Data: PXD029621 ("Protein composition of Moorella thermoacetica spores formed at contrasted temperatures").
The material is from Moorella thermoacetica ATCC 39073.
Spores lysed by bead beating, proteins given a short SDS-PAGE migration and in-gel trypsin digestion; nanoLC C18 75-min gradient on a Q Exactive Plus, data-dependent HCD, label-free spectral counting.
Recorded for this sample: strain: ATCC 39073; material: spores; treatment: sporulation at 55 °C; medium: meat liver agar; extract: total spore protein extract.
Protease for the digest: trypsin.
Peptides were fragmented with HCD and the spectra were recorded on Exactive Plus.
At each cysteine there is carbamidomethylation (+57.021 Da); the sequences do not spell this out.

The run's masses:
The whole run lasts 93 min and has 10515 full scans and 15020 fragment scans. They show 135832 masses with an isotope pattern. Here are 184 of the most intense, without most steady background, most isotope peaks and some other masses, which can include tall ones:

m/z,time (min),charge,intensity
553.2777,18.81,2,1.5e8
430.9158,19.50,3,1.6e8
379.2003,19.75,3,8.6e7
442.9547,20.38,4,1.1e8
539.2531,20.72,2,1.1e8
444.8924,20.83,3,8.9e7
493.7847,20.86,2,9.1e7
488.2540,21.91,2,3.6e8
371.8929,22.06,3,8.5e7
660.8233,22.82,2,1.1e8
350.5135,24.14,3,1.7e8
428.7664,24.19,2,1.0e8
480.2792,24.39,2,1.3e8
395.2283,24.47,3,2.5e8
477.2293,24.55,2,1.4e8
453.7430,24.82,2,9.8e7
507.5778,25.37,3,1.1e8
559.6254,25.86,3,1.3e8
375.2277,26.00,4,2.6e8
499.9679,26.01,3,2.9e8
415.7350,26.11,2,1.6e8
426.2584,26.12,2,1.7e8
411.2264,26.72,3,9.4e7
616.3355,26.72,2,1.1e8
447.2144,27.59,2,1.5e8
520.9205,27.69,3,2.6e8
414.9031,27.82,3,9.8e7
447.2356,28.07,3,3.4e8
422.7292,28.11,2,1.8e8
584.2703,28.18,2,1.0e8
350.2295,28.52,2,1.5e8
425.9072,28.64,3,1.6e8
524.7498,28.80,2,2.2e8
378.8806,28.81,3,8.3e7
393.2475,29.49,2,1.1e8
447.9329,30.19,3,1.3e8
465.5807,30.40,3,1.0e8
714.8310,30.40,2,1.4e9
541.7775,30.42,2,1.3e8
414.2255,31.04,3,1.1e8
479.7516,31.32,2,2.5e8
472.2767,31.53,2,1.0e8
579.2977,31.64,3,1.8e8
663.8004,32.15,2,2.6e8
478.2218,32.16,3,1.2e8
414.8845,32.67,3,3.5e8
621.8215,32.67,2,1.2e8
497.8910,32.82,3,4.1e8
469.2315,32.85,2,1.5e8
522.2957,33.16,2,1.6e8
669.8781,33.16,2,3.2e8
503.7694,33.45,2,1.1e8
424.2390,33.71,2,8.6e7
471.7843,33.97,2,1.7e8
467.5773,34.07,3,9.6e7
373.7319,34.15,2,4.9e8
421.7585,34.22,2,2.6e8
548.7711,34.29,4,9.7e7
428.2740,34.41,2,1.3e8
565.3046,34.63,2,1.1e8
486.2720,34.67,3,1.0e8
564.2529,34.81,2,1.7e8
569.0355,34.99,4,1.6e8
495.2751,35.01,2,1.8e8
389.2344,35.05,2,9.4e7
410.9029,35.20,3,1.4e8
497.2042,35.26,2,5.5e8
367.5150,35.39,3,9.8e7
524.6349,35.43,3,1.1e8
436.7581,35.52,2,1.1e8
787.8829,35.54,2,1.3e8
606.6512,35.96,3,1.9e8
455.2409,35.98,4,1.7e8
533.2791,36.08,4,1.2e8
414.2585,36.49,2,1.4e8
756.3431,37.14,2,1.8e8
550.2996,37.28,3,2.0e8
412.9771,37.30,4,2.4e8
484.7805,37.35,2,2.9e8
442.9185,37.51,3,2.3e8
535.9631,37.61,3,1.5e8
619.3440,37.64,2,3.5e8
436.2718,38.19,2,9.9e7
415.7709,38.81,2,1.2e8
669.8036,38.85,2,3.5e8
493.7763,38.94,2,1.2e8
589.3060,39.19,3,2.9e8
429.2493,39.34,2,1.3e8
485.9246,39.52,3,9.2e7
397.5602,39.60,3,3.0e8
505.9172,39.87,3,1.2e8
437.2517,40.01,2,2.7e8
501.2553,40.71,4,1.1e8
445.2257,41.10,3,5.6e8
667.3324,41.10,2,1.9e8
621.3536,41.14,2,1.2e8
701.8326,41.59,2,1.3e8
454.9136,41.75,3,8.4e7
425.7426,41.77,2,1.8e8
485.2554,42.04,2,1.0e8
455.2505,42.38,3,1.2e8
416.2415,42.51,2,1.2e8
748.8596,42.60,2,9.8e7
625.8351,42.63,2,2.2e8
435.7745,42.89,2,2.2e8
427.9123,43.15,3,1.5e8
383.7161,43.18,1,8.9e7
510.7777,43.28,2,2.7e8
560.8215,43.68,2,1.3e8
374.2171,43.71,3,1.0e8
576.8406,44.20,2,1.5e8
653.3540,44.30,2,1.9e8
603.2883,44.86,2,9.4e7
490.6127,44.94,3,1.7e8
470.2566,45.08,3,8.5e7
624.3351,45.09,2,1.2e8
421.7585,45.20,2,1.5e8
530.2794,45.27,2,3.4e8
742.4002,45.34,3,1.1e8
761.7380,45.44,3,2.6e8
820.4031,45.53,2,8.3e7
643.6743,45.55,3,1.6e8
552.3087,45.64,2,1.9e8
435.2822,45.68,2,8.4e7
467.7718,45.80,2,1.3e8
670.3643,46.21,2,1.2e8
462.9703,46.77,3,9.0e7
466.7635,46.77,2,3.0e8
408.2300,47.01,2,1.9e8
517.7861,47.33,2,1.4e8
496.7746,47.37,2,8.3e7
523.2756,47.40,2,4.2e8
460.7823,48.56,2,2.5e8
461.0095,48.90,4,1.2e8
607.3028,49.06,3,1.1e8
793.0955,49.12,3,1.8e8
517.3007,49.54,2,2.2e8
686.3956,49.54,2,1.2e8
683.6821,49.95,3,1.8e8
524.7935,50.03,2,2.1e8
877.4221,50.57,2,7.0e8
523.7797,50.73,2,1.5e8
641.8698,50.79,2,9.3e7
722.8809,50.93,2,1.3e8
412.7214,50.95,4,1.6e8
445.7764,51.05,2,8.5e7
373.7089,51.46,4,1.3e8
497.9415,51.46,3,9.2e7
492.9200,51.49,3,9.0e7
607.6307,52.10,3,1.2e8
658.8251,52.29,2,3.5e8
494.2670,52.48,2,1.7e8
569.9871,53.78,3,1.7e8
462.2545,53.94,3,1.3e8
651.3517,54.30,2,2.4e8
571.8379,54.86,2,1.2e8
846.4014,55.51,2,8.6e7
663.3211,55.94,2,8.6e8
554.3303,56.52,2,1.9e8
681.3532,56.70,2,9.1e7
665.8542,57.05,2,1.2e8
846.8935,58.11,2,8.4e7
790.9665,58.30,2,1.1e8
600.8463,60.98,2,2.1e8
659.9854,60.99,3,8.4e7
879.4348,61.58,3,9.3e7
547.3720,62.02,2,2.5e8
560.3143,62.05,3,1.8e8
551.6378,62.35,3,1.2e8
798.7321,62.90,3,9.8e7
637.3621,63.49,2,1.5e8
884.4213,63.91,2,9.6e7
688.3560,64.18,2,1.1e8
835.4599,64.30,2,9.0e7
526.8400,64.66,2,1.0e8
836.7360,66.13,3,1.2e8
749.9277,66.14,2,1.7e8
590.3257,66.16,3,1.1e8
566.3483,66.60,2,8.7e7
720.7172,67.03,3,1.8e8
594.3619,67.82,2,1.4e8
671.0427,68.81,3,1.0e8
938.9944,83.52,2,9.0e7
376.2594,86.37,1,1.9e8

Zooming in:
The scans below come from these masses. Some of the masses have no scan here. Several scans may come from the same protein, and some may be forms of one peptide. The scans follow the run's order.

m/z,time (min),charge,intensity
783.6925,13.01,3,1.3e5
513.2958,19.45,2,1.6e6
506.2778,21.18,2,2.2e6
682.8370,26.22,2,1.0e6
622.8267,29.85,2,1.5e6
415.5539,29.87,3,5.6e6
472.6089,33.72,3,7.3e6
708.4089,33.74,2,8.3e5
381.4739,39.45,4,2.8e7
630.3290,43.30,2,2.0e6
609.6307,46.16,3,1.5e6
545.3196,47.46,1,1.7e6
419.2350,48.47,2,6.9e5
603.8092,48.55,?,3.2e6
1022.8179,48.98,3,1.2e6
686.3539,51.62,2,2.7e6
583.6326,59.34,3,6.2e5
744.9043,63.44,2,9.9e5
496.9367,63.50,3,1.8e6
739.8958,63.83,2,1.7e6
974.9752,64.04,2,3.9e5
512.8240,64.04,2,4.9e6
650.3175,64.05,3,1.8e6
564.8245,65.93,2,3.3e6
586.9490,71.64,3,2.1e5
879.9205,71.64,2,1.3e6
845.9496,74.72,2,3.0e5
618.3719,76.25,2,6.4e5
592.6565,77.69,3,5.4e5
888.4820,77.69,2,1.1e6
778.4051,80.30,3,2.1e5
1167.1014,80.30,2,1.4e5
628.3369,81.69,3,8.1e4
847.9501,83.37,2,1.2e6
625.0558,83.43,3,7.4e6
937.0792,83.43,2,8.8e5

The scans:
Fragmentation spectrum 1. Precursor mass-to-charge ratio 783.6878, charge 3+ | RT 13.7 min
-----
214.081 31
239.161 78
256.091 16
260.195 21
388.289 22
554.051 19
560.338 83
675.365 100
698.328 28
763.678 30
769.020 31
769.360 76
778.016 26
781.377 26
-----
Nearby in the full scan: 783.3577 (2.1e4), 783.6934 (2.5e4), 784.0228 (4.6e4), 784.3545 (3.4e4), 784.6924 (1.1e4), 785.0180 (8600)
Peptide matches: no peptide assigned

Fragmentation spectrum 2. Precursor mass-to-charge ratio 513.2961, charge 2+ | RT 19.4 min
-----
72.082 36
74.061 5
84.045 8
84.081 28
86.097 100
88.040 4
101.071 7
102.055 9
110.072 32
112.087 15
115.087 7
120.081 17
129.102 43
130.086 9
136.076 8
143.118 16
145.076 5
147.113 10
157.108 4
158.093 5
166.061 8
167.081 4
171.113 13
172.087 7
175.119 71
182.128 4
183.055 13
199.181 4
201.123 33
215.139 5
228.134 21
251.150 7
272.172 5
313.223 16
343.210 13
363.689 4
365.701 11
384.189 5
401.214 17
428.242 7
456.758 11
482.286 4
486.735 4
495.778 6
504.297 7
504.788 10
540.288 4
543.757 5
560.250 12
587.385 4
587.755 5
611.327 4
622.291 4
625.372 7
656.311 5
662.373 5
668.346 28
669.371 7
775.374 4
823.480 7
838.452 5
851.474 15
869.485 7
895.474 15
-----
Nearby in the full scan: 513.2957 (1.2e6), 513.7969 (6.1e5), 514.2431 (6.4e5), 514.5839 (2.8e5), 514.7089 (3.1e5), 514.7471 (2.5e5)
Peptide matches:
  LGGIGARPER | almost certain
Fragment assignments: 84.045 is imm(E-H2O) | 86.097 is imm(L/I) | 102.055 is imm(E) | 112.087 is imm(R-NH3) | 143.118 is a2 | 157.108 is y1-H2O | 158.093 is y1-NH3 | 171.113 is b2 | 175.119 is y1 | 228.134 is b3 | 384.189 is y3-NH3 | 401.214 is y3 | 428.242 is y8²⁺ | 456.758 is y9²⁺ | 504.788 is precursor-NH3²⁺ | 540.288 is y4-NH3 | 611.327 is y5-NH3 | 625.372 is b7 | 668.346 is y6-NH3 | 823.480 is a9 | 838.452 is y8-NH3 | 851.474 is b9 | 895.474 is y9-NH3

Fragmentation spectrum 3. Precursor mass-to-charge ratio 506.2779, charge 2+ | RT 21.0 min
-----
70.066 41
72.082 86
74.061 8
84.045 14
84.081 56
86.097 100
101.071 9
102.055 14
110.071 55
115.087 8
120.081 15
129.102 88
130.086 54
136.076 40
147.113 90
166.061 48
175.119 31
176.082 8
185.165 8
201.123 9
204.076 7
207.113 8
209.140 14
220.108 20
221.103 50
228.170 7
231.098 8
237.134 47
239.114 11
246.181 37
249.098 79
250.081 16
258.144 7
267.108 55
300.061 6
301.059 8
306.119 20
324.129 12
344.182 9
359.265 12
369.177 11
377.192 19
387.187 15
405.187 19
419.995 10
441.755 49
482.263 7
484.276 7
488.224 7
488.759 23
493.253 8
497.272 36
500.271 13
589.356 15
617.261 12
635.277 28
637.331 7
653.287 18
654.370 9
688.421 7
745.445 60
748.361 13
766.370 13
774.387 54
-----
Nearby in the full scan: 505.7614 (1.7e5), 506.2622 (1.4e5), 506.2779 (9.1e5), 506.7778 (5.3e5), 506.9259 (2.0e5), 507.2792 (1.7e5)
Peptide matches:
  EHGVTEIVK | almost certain
Fragment assignments: 72.082 is imm(V) | 74.061 is imm(T) | 84.045 is imm(E-H2O) | 84.081 is imm(K-NH3) | 86.097 is imm(L/I) | 102.055 is a1 | 110.071 is imm(H) | 129.102 is y1-H2O | 130.086 is y1-NH3 | 147.113 is y1 | 201.123 is int VT | 228.170 is y2-H2O | 231.098 is int TE | 239.114 is a2 | 246.181 is y2 | 249.098 is b2-H2O | 258.144 is int GVT | 267.108 is b2 | 306.119 is b3-H2O | 324.129 is b3 | 344.182 is int TEI | 359.265 is y3 | 387.187 is int GVTE | 405.187 is b4-H2O | 441.755 is y8²⁺ | 497.272 is precursor-H2O²⁺ | 589.356 is y5 | 635.277 is b6-H2O | 653.287 is b6 | 688.421 is y6 | 745.445 is y7 | 748.361 is b7-H2O | 766.370 is b7

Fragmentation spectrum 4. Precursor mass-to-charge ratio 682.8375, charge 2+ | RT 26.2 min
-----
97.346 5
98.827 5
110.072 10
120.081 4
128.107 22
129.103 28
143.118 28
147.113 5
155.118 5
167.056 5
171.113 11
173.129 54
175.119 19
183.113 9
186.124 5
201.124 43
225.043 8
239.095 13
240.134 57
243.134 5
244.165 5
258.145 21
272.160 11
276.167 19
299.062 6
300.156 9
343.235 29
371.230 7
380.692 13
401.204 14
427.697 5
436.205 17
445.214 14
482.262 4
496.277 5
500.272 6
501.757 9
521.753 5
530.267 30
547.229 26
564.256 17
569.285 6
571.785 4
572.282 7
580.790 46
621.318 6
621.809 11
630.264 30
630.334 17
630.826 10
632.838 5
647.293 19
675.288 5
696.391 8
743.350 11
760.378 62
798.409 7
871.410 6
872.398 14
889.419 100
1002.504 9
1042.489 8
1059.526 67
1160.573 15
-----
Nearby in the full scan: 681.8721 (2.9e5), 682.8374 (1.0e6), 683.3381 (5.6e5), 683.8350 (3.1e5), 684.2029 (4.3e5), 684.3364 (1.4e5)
Peptide matches: unknown

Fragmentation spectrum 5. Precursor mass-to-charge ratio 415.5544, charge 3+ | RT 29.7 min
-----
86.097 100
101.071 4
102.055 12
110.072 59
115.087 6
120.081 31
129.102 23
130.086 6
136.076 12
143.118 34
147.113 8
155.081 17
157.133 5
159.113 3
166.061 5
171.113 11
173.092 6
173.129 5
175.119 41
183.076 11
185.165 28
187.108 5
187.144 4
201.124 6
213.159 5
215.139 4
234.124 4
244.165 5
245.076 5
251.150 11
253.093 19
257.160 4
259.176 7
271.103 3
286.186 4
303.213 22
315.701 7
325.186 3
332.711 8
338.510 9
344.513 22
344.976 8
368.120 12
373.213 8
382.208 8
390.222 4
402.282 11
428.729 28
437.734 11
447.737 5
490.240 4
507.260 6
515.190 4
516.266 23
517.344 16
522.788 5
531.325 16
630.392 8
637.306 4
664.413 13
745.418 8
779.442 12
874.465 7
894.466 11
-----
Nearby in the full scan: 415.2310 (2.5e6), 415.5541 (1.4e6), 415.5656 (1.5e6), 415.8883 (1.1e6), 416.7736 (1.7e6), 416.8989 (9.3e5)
Peptide matches:
  EAGLEDVEVKR | almost certain
Fragment assignments: 86.097 is imm(L/I) | 102.055 is a1 | 173.092 is a2 | 175.119 is y1 | 183.076 is b2-H2O | 257.160 is y4-H2O²⁺ | 286.186 is y2-NH3 | 303.213 is y2 | 315.701 is y5²⁺ | 373.213 is y6²⁺ | 402.282 is y3 | 428.729 is y7-H2O²⁺ | 437.734 is y7²⁺ | 522.788 is y9²⁺ | 531.325 is y4 | 630.392 is y5 | 745.418 is y6 | 874.465 is y7

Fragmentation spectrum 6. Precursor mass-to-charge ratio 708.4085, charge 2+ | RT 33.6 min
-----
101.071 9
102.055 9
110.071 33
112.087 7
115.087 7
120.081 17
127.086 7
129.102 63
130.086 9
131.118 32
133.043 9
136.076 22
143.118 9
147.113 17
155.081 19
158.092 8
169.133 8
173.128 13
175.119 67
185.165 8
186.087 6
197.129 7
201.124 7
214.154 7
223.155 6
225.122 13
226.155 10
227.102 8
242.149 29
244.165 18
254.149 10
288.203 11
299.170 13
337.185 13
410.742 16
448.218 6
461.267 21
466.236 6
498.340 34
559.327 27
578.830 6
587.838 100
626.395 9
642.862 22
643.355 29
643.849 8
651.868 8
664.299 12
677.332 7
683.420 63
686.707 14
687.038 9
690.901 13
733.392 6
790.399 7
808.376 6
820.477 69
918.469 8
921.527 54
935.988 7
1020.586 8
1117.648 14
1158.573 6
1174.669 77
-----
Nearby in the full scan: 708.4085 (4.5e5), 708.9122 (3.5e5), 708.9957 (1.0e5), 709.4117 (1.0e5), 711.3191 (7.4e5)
Peptide matches:
  LQGPVTHGQPLIR | almost certain
Fragment assignments: 101.071 is imm(Q) | 110.071 is imm(H) | 112.087 is imm(R-NH3) | 127.086 is int GP-CO | 155.081 is int GP | 158.092 is y1-NH3 | 169.133 is int PV-CO | 173.128 is int VT-CO | 175.119 is y1 | 186.087 is int QG | 197.129 is int PV | 201.124 is int VT | 214.154 is a2 | 225.122 is b2-NH3 | 242.149 is b2 | 254.149 is int GPV | 288.203 is y2 | 299.170 is b3 | 410.742 is y7²⁺ | 461.267 is y8²⁺ | 498.340 is y4 | 559.327 is y10²⁺ | 578.830 is y11-H2O²⁺ | 587.838 is y11²⁺ | 626.395 is y5 | 642.862 is y12-H2O²⁺ | 643.355 is y12-NH3²⁺ | 651.868 is y12²⁺ | 683.420 is y6 | 733.392 is b7 | 820.477 is y7 | 921.527 is y8 | 1020.586 is y9 | 1117.648 is y10 | 1174.669 is y11

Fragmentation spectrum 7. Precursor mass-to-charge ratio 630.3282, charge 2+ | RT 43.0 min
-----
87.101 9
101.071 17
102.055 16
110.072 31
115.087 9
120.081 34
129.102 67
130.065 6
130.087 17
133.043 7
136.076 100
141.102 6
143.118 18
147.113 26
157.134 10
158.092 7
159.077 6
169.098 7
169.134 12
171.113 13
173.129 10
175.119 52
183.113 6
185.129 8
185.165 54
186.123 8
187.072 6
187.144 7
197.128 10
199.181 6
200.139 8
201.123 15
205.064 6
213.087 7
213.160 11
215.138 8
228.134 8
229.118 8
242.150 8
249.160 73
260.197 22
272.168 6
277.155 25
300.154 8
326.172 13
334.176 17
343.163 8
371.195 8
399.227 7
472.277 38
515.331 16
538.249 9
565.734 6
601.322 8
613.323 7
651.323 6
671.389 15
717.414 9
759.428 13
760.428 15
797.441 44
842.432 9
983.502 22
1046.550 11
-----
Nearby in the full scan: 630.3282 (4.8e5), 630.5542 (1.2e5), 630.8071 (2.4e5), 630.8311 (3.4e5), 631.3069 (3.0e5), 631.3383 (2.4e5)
Peptide matches:
  YLGEPVEPDIK | almost certain
Fragment assignments: 102.055 is imm(E) | 129.102 is y1-H2O | 130.087 is y1-NH3 | 136.076 is imm(Y) | 147.113 is y1 | 249.160 is a2 | 260.197 is y2 | 277.155 is b2 | 300.154 is int LGE | 326.172 is int EPV | 334.176 is b3 | 399.227 is y7²⁺ | 472.277 is y4 | 538.249 is int PVEPD | 601.322 is y5 | 797.441 is y7 | 983.502 is y9

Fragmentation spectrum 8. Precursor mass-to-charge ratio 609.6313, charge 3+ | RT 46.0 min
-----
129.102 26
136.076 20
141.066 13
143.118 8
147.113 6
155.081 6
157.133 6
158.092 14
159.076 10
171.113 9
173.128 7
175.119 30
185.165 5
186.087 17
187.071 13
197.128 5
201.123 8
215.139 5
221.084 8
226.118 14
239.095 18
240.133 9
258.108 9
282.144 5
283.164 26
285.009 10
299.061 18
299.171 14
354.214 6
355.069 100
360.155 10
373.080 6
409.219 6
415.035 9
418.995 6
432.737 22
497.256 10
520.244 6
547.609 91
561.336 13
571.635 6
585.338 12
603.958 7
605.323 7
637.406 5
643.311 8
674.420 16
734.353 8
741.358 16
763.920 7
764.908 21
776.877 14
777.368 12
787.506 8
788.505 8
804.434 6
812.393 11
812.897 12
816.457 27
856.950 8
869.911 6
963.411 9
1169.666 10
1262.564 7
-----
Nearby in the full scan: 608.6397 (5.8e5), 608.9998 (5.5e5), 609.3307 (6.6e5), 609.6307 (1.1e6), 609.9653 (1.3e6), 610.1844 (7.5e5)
Peptide matches:
  ADAAGRYEELADRFSR | almost certain
Fragment assignments: 136.076 is imm(Y) | 158.092 is y1-NH3 | 159.076 is a2 | 175.119 is y1 | 187.071 is b2 | 258.108 is b3 | 283.164 is y4²⁺ | 409.219 is y3 | 432.737 is y7²⁺ | 497.256 is y8²⁺ | 547.609 is y14³⁺ | 603.958 is precursor-NH3³⁺ | 643.311 is y10²⁺ | 734.353 is y6-NH3 | 741.358 is y12-NH3²⁺ | 776.877 is y13-NH3²⁺ | 812.393 is y14-NH3²⁺ | 812.897 is y14-NH3²⁺+i | 869.911 is y15-NH3²⁺ | 963.411 is b9 | 1262.564 is b12

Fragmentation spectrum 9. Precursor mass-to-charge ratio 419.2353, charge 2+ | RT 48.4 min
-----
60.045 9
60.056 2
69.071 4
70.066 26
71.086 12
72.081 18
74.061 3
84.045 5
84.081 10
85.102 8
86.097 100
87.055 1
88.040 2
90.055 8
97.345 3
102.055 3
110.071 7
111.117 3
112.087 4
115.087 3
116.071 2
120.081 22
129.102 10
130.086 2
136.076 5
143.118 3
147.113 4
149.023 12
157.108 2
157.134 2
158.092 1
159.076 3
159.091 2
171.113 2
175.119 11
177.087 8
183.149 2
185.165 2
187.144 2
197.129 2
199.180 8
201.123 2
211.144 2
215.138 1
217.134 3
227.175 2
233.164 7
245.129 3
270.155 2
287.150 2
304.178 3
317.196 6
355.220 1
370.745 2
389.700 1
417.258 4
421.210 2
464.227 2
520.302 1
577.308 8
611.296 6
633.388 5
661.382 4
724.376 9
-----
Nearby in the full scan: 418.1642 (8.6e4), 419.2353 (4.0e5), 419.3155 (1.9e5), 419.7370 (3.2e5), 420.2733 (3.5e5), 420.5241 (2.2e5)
Peptide matches:
  ILFAMSR | more likely than not
Fragment assignments: 60.045 is imm(S) | 86.097 is imm(L/I) | 112.087 is imm(R-NH3) | 120.081 is imm(F) | 157.108 is y1-H2O | 158.092 is y1-NH3 | 175.119 is y1 | 199.180 is a2 | 227.175 is b2 | 464.227 is y4 | 611.296 is y5 | 724.376 is y6

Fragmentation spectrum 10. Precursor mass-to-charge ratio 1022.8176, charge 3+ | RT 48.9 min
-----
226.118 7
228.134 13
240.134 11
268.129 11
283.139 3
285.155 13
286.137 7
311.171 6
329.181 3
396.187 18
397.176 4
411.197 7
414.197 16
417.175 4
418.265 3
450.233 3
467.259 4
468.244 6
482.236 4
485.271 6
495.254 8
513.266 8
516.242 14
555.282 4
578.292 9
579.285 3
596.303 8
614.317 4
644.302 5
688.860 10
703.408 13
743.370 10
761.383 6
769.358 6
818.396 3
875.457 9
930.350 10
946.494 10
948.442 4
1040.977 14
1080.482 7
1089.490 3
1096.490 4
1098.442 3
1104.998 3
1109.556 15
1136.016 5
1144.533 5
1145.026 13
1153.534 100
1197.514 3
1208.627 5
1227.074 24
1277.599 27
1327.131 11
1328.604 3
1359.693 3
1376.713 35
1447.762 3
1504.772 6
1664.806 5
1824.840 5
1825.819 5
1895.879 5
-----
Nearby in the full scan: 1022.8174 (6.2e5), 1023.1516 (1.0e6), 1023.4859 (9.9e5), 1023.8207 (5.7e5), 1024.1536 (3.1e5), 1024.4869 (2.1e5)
Peptide matches:
  EGVQVTFPQGQACCGAPAVYAGDRETAVK | almost certain
Fragment assignments: 226.118 is int PQ | 228.134 is int VQ | 240.134 is int APA | 268.129 is b3-H2O | 283.139 is int PQG | 285.155 is int GVQ | 286.137 is b3 | 311.171 is int QVT-H2O | 329.181 is int QVT | 396.187 is b4-H2O | 397.176 is b4-NH3 | 411.197 is int PQGQ | 414.197 is b4 | 418.265 is y4 | 482.236 is int PQGQA | 485.271 is a5 | 495.254 is b5-H2O | 513.266 is b5 | 555.282 is y10²⁺ | 596.303 is b6-H2O | 614.317 is b6 | 688.860 is y13²⁺ | 703.408 is y6 | 743.370 is b7-H2O | 761.383 is b7 | 875.457 is y8 | 946.494 is y9 | 948.442 is y18²⁺ | 1040.977 is y20²⁺ | 1096.490 is y21-NH3²⁺ | 1104.998 is y21²⁺ | 1109.556 is y10 | 1144.533 is y22-H2O²⁺ | 1145.026 is y22-NH3²⁺ | 1153.534 is y22²⁺ | 1208.627 is y11 | 1227.074 is y23²⁺ | 1277.599 is y24²⁺ | 1327.131 is y25²⁺ | 1359.693 is y13-NH3 | 1376.713 is y13 | 1447.762 is y14 | 1504.772 is y15 | 1664.806 is y16 | 1824.840 is y17 | 1895.879 is y18

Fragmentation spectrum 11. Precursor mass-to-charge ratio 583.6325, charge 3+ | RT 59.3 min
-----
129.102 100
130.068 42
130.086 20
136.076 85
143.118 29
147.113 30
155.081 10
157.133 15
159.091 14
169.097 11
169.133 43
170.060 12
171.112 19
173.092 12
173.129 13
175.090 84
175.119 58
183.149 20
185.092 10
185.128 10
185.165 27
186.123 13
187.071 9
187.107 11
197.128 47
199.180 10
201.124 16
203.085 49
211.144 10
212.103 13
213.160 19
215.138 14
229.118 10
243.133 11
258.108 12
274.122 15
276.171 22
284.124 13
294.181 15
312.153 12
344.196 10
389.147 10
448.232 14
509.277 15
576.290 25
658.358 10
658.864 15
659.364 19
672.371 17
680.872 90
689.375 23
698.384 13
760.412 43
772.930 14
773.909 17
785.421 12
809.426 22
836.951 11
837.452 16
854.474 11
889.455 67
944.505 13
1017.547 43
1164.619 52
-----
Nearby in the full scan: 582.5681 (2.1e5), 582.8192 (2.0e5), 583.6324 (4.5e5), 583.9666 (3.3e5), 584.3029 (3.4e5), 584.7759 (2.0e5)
Peptide matches:
  MAADPVFKEALQCIR | almost certain
Fragment assignments: 157.133 is int AL-CO | 169.133 is int PV-CO | 175.090 is a2 | 175.119 is y1 | 185.128 is int AL | 187.071 is int AD | 197.128 is int PV | 203.085 is b2 | 258.108 is int AAD | 274.122 is b3 | 276.171 is int FK | 284.124 is int ADP | 312.153 is int DPV | 344.196 is int PVF | 389.147 is b4 | 448.232 is y3 | 509.277 is y8²⁺ | 576.290 is y4 | 672.371 is int PVFKEA | 680.872 is y11²⁺ | 689.375 is y5 | 760.412 is y6 | 773.909 is y13²⁺ | 809.426 is y14²⁺ | 889.455 is y7 | 1017.547 is y8 | 1164.619 is y9

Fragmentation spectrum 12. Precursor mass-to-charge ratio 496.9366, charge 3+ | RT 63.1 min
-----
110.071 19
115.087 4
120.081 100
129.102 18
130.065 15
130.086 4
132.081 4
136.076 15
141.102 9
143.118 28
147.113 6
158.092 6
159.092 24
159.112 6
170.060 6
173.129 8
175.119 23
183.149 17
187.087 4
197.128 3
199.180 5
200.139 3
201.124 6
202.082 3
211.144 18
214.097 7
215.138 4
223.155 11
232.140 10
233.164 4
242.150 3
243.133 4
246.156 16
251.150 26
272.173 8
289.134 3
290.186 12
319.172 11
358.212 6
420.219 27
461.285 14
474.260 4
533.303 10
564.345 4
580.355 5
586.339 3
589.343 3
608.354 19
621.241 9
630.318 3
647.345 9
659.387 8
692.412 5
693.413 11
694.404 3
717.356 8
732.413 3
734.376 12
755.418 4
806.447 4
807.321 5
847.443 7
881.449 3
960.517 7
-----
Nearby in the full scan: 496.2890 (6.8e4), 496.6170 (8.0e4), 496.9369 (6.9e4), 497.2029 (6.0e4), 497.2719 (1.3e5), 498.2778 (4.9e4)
Peptide matches:
  HLPLFFSNLTSGR | almost certain
Fragment assignments: 110.071 is imm(H) | 120.081 is imm(F) | 158.092 is y1-NH3 | 175.119 is y1 | 183.149 is int LP-CO | 197.128 is int LT-H2O | 202.082 is int SN | 211.144 is int LP | 215.138 is int LT | 223.155 is a2 | 232.140 is y2 | 251.150 is b2 | 319.172 is y3 | 358.212 is int PLF | 420.219 is y4 | 461.285 is b4 | 533.303 is y5 | 580.355 is a5 | 608.354 is b5 | 630.318 is y6-NH3 | 647.345 is y6 | 717.356 is y7-NH3 | 734.376 is y7 | 755.418 is b6 | 881.449 is y8

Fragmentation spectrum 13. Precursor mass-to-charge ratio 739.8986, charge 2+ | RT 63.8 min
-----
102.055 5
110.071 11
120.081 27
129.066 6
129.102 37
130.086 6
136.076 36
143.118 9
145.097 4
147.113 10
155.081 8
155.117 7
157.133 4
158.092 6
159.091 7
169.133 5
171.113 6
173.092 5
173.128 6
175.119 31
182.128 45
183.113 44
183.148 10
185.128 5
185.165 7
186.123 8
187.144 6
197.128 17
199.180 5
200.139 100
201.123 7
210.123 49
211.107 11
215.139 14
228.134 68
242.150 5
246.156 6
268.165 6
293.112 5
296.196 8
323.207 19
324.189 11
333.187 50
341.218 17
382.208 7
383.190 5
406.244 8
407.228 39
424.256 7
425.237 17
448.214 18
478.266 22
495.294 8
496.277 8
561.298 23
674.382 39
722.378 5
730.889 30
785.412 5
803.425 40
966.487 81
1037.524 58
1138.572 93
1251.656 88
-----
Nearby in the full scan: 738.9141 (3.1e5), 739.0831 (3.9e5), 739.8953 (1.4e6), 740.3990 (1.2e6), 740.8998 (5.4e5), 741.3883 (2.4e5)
Peptide matches:
  QVITAYELLDSAR | almost certain
Fragment assignments: 102.055 is imm(E) | 136.076 is imm(Y) | 145.097 is int TA-CO | 155.081 is int TA-H2O | 158.092 is y1-NH3 | 173.092 is int TA | 175.119 is y1 | 187.144 is int IT-CO | 197.128 is int IT-H2O | 200.139 is a2 | 210.123 is b2-H2O | 211.107 is b2-NH3 | 215.139 is int IT | 228.134 is b2 | 246.156 is y2 | 293.112 is int YE | 323.207 is b3-H2O | 324.189 is b3-NH3 | 333.187 is y3 | 341.218 is b3 | 424.256 is b4-H2O | 425.237 is b4-NH3 | 448.214 is y4 | 495.294 is b5-H2O | 496.277 is b5-NH3 | 561.298 is y5 | 674.382 is y6 | 730.889 is precursor-H2O²⁺ | 785.412 is y7-H2O | 803.425 is y7 | 966.487 is y8 | 1037.524 is y9 | 1138.572 is y10 | 1251.656 is y11

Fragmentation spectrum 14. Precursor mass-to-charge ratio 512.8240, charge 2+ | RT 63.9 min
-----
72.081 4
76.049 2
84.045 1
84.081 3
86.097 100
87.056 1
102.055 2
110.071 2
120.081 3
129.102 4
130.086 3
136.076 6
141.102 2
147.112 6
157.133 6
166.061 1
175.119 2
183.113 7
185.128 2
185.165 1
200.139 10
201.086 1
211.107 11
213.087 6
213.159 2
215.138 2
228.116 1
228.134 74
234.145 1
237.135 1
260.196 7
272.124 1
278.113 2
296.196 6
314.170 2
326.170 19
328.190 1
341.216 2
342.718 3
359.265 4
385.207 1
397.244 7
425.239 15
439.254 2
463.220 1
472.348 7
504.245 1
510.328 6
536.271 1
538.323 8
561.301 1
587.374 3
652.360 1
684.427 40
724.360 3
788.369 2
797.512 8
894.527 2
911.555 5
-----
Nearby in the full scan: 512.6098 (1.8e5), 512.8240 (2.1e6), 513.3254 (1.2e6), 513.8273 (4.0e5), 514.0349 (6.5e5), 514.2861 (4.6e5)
Peptide matches:
  INIPDLVLK | almost certain
Fragment assignments: 72.081 is imm(V) | 84.081 is imm(K-NH3) | 86.097 is imm(L/I) | 87.056 is imm(N) | 129.102 is y1-H2O | 130.086 is y1-NH3 | 147.112 is y1 | 185.165 is int LV-CO | 200.139 is a2 | 211.107 is b2-NH3 | 213.087 is int PD | 213.159 is int LV | 228.134 is b2 | 260.196 is y2 | 326.170 is int IPD | 341.216 is b3 | 342.718 is y6²⁺ | 359.265 is y3 | 425.239 is int PDLV | 439.254 is int IPDL | 472.348 is y4 | 536.271 is b5-NH3 | 538.323 is int PDLVL | 587.374 is y5 | 684.427 is y6 | 797.512 is y7 | 894.527 is y8-NH3 | 911.555 is y8

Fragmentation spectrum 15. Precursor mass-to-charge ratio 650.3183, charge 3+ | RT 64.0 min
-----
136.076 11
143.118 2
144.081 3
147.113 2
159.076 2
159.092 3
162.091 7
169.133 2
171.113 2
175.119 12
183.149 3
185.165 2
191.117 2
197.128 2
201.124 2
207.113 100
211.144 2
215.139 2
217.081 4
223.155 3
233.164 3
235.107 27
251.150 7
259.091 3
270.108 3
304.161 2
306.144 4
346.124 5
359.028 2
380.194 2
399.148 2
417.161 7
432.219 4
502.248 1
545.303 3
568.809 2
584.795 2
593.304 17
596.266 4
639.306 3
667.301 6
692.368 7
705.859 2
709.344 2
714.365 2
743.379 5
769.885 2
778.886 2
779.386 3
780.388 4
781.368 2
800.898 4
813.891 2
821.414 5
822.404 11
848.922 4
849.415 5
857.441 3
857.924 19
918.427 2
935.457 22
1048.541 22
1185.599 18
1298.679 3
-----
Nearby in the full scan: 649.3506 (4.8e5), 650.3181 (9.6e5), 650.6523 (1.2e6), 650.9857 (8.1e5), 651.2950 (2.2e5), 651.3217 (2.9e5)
Peptide matches:
  SFASEEIHLNEFLQER | almost certain
Fragment assignments: 159.076 is int AS | 175.119 is y1 | 207.113 is a2 | 217.081 is int SE | 223.155 is int IH-CO | 235.107 is b2 | 251.150 is int IH | 259.091 is int EE | 304.161 is y2 | 306.144 is b3 | 346.124 is int SEE | 380.194 is int EIH | 417.161 is int ASEE | 432.219 is y3 | 545.303 is y4 | 584.795 is y9-NH3²⁺ | 593.304 is y9²⁺ | 692.368 is y5 | 705.859 is y11-NH3²⁺ | 714.365 is y11²⁺ | 769.885 is y12-H2O²⁺ | 778.886 is y12²⁺ | 779.386 is y12²⁺+i | 813.891 is y13-NH3²⁺ | 821.414 is y6 | 822.404 is y13²⁺ | 848.922 is y14-H2O²⁺ | 849.415 is y14-NH3²⁺ | 857.924 is y14²⁺ | 918.427 is y7-NH3 | 935.457 is y7 | 1048.541 is y8 | 1185.599 is y9 | 1298.679 is y10

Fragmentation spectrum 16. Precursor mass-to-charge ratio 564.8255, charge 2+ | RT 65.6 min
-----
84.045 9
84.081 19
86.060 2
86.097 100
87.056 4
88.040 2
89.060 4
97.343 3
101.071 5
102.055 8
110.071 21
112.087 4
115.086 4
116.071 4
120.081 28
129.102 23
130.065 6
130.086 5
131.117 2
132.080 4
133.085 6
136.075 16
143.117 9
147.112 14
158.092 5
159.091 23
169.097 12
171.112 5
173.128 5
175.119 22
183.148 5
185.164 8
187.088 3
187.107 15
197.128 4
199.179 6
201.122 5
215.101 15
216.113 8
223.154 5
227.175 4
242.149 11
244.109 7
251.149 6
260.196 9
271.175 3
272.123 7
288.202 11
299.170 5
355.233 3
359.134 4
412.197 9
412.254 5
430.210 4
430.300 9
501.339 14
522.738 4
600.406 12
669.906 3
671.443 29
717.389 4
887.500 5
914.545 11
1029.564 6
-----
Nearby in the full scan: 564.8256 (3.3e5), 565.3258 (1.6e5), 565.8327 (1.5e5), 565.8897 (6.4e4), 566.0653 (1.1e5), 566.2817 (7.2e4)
Peptide matches:
  VDGWAVAGLLK | almost certain
Fragment assignments: 84.081 is imm(K-NH3) | 86.097 is imm(L/I) | 88.040 is imm(D) | 129.102 is y1-H2O | 130.086 is y1-NH3 | 143.117 is int AV-CO | 147.112 is y1 | 159.091 is imm(W) | 171.112 is int AV | 187.107 is a2 | 199.179 is int LL-CO | 215.101 is b2 | 216.113 is int GW-CO | 227.175 is int LL | 242.149 is int AVA | 244.109 is int GW | 260.196 is y2 | 272.123 is b3 | 299.170 is int AVAG | 355.233 is int AGLL | 359.134 is int DGW | 430.300 is y4 | 501.339 is y5 | 600.406 is y6 | 671.443 is y7 | 914.545 is y9 | 1029.564 is y10

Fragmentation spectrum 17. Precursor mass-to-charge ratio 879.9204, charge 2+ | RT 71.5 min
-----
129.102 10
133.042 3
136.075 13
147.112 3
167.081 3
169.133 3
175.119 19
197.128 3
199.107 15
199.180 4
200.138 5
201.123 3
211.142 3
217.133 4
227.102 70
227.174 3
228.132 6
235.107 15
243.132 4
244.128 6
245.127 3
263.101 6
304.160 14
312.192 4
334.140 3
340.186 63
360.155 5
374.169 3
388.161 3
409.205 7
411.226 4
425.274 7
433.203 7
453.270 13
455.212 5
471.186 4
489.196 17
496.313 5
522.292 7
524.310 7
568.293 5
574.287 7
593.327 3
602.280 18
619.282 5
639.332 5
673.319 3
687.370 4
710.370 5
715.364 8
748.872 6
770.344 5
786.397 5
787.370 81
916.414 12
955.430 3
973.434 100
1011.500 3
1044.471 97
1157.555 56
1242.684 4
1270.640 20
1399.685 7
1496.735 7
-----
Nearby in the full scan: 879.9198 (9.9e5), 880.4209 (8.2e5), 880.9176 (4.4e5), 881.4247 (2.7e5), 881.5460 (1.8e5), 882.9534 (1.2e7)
Peptide matches:
  DFPELLAGEPAWEER | almost certain
Fragment assignments: 175.119 is y1 | 199.107 is int PE-CO | 199.180 is int LL-CO | 217.133 is int FP-CO | 227.102 is int PE | 227.174 is int LL | 235.107 is a2 | 243.132 is int EL | 245.127 is int FP | 263.101 is b2 | 304.160 is y2 | 340.186 is int PEL | 360.155 is b3 | 374.169 is int FPE | 433.203 is y3 | 453.270 is int PELL | 471.186 is b4-H2O | 489.196 is b4 | 524.310 is int PELLA | 574.287 is a5 | 602.280 is b5 | 619.282 is y4 | 687.370 is a6 | 715.364 is b6 | 748.872 is y13²⁺ | 770.344 is y6-NH3 | 786.397 is b7 | 787.370 is y6 | 916.414 is y7 | 955.430 is y8-H2O | 973.434 is y8 | 1044.471 is y9 | 1157.555 is y10 | 1270.640 is y11 | 1399.685 is y12 | 1496.735 is y13

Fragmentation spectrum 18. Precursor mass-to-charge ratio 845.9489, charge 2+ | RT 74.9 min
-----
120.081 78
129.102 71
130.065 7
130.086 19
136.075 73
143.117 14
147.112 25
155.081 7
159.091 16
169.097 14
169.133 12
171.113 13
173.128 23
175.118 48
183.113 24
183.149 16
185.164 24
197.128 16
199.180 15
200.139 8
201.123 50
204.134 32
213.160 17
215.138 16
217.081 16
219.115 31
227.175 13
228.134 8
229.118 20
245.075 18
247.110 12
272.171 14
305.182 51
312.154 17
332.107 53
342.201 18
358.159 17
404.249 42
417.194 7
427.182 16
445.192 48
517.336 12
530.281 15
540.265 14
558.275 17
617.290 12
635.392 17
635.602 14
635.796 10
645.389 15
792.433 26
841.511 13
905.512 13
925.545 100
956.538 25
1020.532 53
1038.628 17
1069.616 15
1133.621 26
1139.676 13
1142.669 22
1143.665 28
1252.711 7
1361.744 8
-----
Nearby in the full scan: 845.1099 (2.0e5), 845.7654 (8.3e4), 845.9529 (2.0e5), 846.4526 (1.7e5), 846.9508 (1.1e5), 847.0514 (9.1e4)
Peptide matches:
  ISEDLLDLM(ox)QIVTGK | almost certain
Fragment assignments: 129.102 is y1-H2O | 130.086 is y1-NH3 | 147.112 is y1 | 173.128 is a2 | 183.113 is b2-H2O | 201.123 is b2 | 204.134 is y2 | 305.182 is y3 | 312.154 is b3-H2O | 332.107 is int SED | 342.201 is int DLL | 358.159 is int EDL | 404.249 is y4 | 417.194 is a4 | 427.182 is b4-H2O | 445.192 is b4 | 517.336 is y5 | 530.281 is a5 | 540.265 is b5-H2O | 558.275 is b5 | 645.389 is y6 | 792.433 is y7 | 841.511 is y8-CH4SO | 905.512 is y8 | 956.538 is y9-CH4SO | 1020.532 is y9 | 1069.616 is y10-CH4SO | 1133.621 is y10

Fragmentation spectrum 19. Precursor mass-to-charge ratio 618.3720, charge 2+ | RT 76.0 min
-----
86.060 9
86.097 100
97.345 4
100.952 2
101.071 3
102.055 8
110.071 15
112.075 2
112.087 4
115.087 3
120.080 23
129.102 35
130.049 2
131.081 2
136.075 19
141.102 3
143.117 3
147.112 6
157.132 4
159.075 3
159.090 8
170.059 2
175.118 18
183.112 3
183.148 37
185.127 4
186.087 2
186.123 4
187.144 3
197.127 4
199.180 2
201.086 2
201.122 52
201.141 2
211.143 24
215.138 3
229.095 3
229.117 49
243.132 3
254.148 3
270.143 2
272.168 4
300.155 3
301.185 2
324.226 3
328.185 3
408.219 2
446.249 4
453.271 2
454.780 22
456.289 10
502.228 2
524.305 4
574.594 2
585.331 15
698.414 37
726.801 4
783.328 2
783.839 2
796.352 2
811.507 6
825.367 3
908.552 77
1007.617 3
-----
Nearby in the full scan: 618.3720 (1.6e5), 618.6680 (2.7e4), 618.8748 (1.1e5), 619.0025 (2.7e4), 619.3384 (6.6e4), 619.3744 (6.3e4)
Peptide matches:
  DIVPILEALPR | almost certain
Fragment assignments: 86.097 is imm(L/I) | 102.055 is imm(E) | 112.087 is imm(R-NH3) | 157.132 is int AL-CO | 175.118 is y1 | 183.148 is int PI-CO | 185.127 is int AL | 197.127 is int VP | 201.086 is int EA | 201.122 is a2 | 211.143 is int PI | 215.138 is int LE-CO | 229.117 is b2 | 243.132 is int LE | 272.168 is y2 | 324.226 is int PIL | 328.185 is b3 | 453.271 is int PILE | 454.780 is y8²⁺ | 456.289 is y4 | 524.305 is int PILEA | 585.331 is y5 | 698.414 is y6 | 908.552 is y8 | 1007.617 is y9

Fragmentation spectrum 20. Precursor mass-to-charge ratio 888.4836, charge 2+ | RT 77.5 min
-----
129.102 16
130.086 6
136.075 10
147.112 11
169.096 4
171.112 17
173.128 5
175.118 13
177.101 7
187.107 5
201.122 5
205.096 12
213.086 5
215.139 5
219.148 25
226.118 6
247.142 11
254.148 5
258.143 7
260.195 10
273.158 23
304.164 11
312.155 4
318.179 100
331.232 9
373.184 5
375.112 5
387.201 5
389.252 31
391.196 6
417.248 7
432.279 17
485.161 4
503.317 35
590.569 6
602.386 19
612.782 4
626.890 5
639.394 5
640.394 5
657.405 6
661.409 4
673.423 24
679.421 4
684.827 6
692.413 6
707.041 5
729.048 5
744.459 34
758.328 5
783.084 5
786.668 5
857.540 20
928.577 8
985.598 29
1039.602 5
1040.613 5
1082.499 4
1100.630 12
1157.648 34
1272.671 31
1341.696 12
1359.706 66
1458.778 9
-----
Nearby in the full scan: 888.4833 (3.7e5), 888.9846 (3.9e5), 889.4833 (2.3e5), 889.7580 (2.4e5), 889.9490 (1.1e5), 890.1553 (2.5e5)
Peptide matches:
  IGFVSDGDGALAAVATALK | almost certain
Fragment assignments: 129.102 is y1-H2O | 130.086 is y1-NH3 | 147.112 is y1 | 169.096 is int VS-H2O | 171.112 is b2 | 177.101 is int GF-CO | 187.107 is int VS | 205.096 is int GF | 219.148 is int FV-CO | 247.142 is int FV | 260.195 is y2 | 304.164 is int GFV | 318.179 is b3 | 331.232 is y3 | 375.112 is int SDGD | 389.252 is a4 | 391.196 is int GFVS | 417.248 is b4 | 432.279 is y4 | 503.317 is y5 | 602.386 is y6 | 673.423 is y7 | 744.459 is y8 | 857.540 is y9 | 928.577 is y10 | 985.598 is y11 | 1100.630 is y12 | 1157.648 is y13 | 1272.671 is y14 | 1341.696 is y15-H2O | 1359.706 is y15 | 1458.778 is y16

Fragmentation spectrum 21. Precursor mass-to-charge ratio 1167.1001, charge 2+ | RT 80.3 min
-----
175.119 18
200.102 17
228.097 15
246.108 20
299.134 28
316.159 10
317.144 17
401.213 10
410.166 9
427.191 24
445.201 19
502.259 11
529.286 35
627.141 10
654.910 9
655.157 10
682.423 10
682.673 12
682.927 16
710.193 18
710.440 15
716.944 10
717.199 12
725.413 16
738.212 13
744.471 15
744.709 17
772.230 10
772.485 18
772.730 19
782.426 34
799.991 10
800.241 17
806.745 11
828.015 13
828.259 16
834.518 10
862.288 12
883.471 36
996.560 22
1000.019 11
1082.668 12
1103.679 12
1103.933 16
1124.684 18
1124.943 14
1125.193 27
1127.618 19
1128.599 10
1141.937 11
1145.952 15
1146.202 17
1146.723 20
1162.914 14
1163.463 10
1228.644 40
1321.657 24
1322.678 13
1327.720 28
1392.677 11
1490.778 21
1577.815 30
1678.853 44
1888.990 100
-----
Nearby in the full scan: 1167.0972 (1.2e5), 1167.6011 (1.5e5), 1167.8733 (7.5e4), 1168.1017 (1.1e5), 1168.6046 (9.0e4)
Peptide matches:
  SGTAQPITSYVTMITGPVPAWR | almost certain
Fragment assignments: 175.119 is y1 | 200.102 is int AQ | 228.097 is b3-H2O | 246.108 is b3 | 299.134 is b4-H2O | 317.144 is b4 | 427.191 is b5-H2O | 445.201 is b5 | 529.286 is y4 | 725.413 is y6 | 782.426 is y7 | 883.471 is y8 | 996.560 is y9 | 1000.019 is y18-H2O²⁺ | 1228.644 is y11 | 1327.720 is y12 | 1490.778 is y13 | 1577.815 is y14 | 1678.853 is y15 | 1888.990 is y17

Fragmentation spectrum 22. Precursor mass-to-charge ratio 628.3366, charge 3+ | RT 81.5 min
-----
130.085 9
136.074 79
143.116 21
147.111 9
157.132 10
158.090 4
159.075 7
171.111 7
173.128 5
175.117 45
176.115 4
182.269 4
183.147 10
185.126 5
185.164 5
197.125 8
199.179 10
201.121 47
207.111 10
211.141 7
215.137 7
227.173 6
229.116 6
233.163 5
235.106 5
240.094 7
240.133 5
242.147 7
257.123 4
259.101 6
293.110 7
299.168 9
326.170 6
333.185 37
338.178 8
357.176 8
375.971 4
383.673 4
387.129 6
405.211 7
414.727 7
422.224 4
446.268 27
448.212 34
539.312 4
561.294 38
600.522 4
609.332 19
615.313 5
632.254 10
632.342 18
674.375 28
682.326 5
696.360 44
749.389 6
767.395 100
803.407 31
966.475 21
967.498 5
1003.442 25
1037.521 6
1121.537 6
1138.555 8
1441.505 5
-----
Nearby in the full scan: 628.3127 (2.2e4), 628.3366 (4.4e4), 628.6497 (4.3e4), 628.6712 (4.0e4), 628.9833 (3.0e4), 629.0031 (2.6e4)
Compared with scan 13, this peptide measures about 404.21 Da heavier. Shared peaks include that scan's y3, y4, y5, y6, y7, y8, y9 and y10. Shifted by that mass: scan 13's b2 to 632.342 (b5 here).
Peptide matches:
  SFK(ac)QVITAYELLDSAR | about even
  (ac)-SFKQVITAYELLDSAR | about even
Fragment assignments (best match): 136.074 is imm(Y) | 143.116 is imm(K(ac)) | 158.090 is y1-NH3 | 159.075 is int SA | 175.117 is y1 | 197.125 is int IT-H2O | 199.179 is int LL-CO | 201.121 is int LD-CO | 207.111 is a2 | 215.137 is int IT | 227.173 is int LL | 229.116 is int LD | 235.106 is b2 | 293.110 is int YE | 299.168 is int K(ac)Q | 333.185 is y3 | 405.211 is b3 | 414.727 is b7-H2O²⁺ | 448.212 is y4 | 561.294 is y5 | 615.313 is b5-NH3 | 632.342 is b5 | 674.375 is y6 | 767.395 is b13-NH3²⁺ | 803.407 is y7 | 966.475 is y8 | 1037.521 is y9 | 1121.537 is y10-NH3 | 1138.555 is y10

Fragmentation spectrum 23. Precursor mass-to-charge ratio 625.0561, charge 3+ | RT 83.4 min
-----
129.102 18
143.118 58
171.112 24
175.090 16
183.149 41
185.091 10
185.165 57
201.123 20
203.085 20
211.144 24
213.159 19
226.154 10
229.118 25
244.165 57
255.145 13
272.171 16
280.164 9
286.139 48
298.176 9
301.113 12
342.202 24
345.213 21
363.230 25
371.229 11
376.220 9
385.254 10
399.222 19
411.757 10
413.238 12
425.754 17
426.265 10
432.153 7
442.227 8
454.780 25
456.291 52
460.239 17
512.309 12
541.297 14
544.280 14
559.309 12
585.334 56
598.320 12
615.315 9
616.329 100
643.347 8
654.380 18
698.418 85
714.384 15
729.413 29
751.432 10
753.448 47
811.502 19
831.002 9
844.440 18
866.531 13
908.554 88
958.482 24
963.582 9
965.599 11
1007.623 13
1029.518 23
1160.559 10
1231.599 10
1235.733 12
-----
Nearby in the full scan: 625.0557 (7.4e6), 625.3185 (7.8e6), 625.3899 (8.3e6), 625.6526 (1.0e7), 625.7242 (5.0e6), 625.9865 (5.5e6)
Relative to scan 19, the neutral mass is about 637.42 Da heavier. The peaks in common include that scan's y2, y4, y5, y6, y8, y8²⁺ and y9. Shifted by that mass: scan 19's b2 to 866.531 (b8 here), b3 to 965.599 (b9 here).
Peptide matches:
  LVPSIKDIVPILEALPR | almost certain
Fragment assignments: 185.165 is a2 | 213.159 is b2 | 255.145 is y2-NH3 | 272.171 is y2 | 280.164 is int PSI-H2O | 298.176 is int PSI | 385.254 is y3 | 454.780 is y8²⁺ | 456.291 is y4 | 541.297 is int PSIKD | 585.334 is y5 | 654.380 is int PSIKDI | 698.418 is y6 | 753.448 is b7 | 811.502 is y7 | 831.002 is y15²⁺ | 866.531 is b8 | 908.554 is y8 | 965.599 is b9 | 1007.623 is y9 | 1235.733 is y11
Likely also present: AVDLLMAMANDLGVDTPK [z=3] - 171.112 is b2 | 244.165 is y2 | 286.139 is b3 | 345.213 is y3 | 399.222 is b4 | 460.239 is y4 | 512.309 is b5 | 559.309 is y5 | 616.329 is y6 | 643.347 is b6 | 714.384 is b7 | 729.413 is y7 | 844.440 is y8 | 958.482 is y9 | 1029.518 is y10 | 1160.559 is y11 | 1231.599 is y12

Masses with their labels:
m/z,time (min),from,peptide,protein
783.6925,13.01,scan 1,unlabelled,-
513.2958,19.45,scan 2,LGGIGARPER,DUF1177 domain-containing protein (Q2RLZ3)
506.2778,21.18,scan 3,EHGVTEIVK,4Fe-4S ferredoxin-type domain-containing protein (Q2RG47)
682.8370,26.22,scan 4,unlabelled,-
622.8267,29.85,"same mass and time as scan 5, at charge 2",EAGLEDVEVKR,DUF1177 domain-containing protein (Q2RLZ3)
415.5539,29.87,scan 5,EAGLEDVEVKR,DUF1177 domain-containing protein (Q2RLZ3)
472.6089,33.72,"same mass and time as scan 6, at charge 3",LQGPVTHGQPLIR,4Fe-4S ferredoxin-type domain-containing protein (Q2RG47)
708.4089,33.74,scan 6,LQGPVTHGQPLIR,4Fe-4S ferredoxin-type domain-containing protein (Q2RG47)
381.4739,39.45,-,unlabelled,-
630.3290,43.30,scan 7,YLGEPVEPDIK,4Fe-4S ferredoxin-type domain-containing protein (Q2RG47)
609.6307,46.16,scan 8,ADAAGRYEELADRFSR,4Fe-4S ferredoxin-type domain-containing protein (Q2RG47)
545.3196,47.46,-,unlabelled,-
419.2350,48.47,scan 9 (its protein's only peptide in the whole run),ILFAMSR (uncertain),"Amino acid/polyamine/organocation transporter, APC superfamily (Q2RH60), if the peptide is right (rests on one peptide)"
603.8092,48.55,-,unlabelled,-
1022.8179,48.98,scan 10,EGVQVTFPQGQACCGAPAVYAGDRETAVK,4Fe-4S ferredoxin-type domain-containing protein (Q2RG47)
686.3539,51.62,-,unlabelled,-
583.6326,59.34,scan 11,MAADPVFKEALQCIR,4Fe-4S ferredoxin-type domain-containing protein (Q2RG47)
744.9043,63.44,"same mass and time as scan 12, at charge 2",HLPLFFSNLTSGR,4Fe-4S ferredoxin-type domain-containing protein (Q2RG47)
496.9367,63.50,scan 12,HLPLFFSNLTSGR,4Fe-4S ferredoxin-type domain-containing protein (Q2RG47)
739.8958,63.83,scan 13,QVITAYELLDSAR,DUF1177 domain-containing protein (Q2RLZ3)
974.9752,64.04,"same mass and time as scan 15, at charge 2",SFASEEIHLNEFLQER,4Fe-4S ferredoxin-type domain-containing protein (Q2RG47)
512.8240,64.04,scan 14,INIPDLVLK,4Fe-4S ferredoxin-type domain-containing protein (Q2RG47)
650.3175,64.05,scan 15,SFASEEIHLNEFLQER,4Fe-4S ferredoxin-type domain-containing protein (Q2RG47)
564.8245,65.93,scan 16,VDGWAVAGLLK,DUF1177 domain-containing protein (Q2RLZ3)
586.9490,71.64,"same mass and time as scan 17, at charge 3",DFPELLAGEPAWEER,4Fe-4S ferredoxin-type domain-containing protein (Q2RG47)
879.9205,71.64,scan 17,DFPELLAGEPAWEER,4Fe-4S ferredoxin-type domain-containing protein (Q2RG47)
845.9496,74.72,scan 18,ISEDLLDLM(ox)QIVTGK,DUF1177 domain-containing protein (Q2RLZ3)
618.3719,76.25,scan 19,DIVPILEALPR,4Fe-4S ferredoxin-type domain-containing protein (Q2RG47)
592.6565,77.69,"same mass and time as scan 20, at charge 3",IGFVSDGDGALAAVATALK,DUF1177 domain-containing protein (Q2RLZ3)
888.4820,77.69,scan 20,IGFVSDGDGALAAVATALK,DUF1177 domain-containing protein (Q2RLZ3)
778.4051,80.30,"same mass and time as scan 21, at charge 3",SGTAQPITSYVTMITGPVPAWR,4Fe-4S ferredoxin-type domain-containing protein (Q2RG47)
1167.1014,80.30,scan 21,SGTAQPITSYVTMITGPVPAWR,4Fe-4S ferredoxin-type domain-containing protein (Q2RG47)
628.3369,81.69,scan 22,SFK(ac)QVITAYELLDSAR (site uncertain),DUF1177 domain-containing protein (Q2RLZ3)
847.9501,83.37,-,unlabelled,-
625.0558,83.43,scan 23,LVPSIKDIVPILEALPR,4Fe-4S ferredoxin-type domain-containing protein (Q2RG47)
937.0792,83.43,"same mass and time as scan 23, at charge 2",LVPSIKDIVPILEALPR,4Fe-4S ferredoxin-type domain-containing protein (Q2RG47)

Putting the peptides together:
- Scans 2, 5, 13, 16, 18, 20 and 22: 7 peptides of DUF1177 domain-containing protein (Moth_0211, Q2RLZ3). These scans cover residues 2-39, 75-103 and 191-205 of its 312 residues.
- Scans 3, 6, 7, 8, 10, 11, 12, 14, 15, 17, 19, 21 and 23: 13 peptides of 4Fe-4S ferredoxin-type domain-containing protein (Moth_2305, Q2RG47). These scans cover residues 55-70, 98-106, 109-124, 168-178, 240-278, 299-313, 375-383, 422-447, 501-529 and 560-574 of its 730 residues.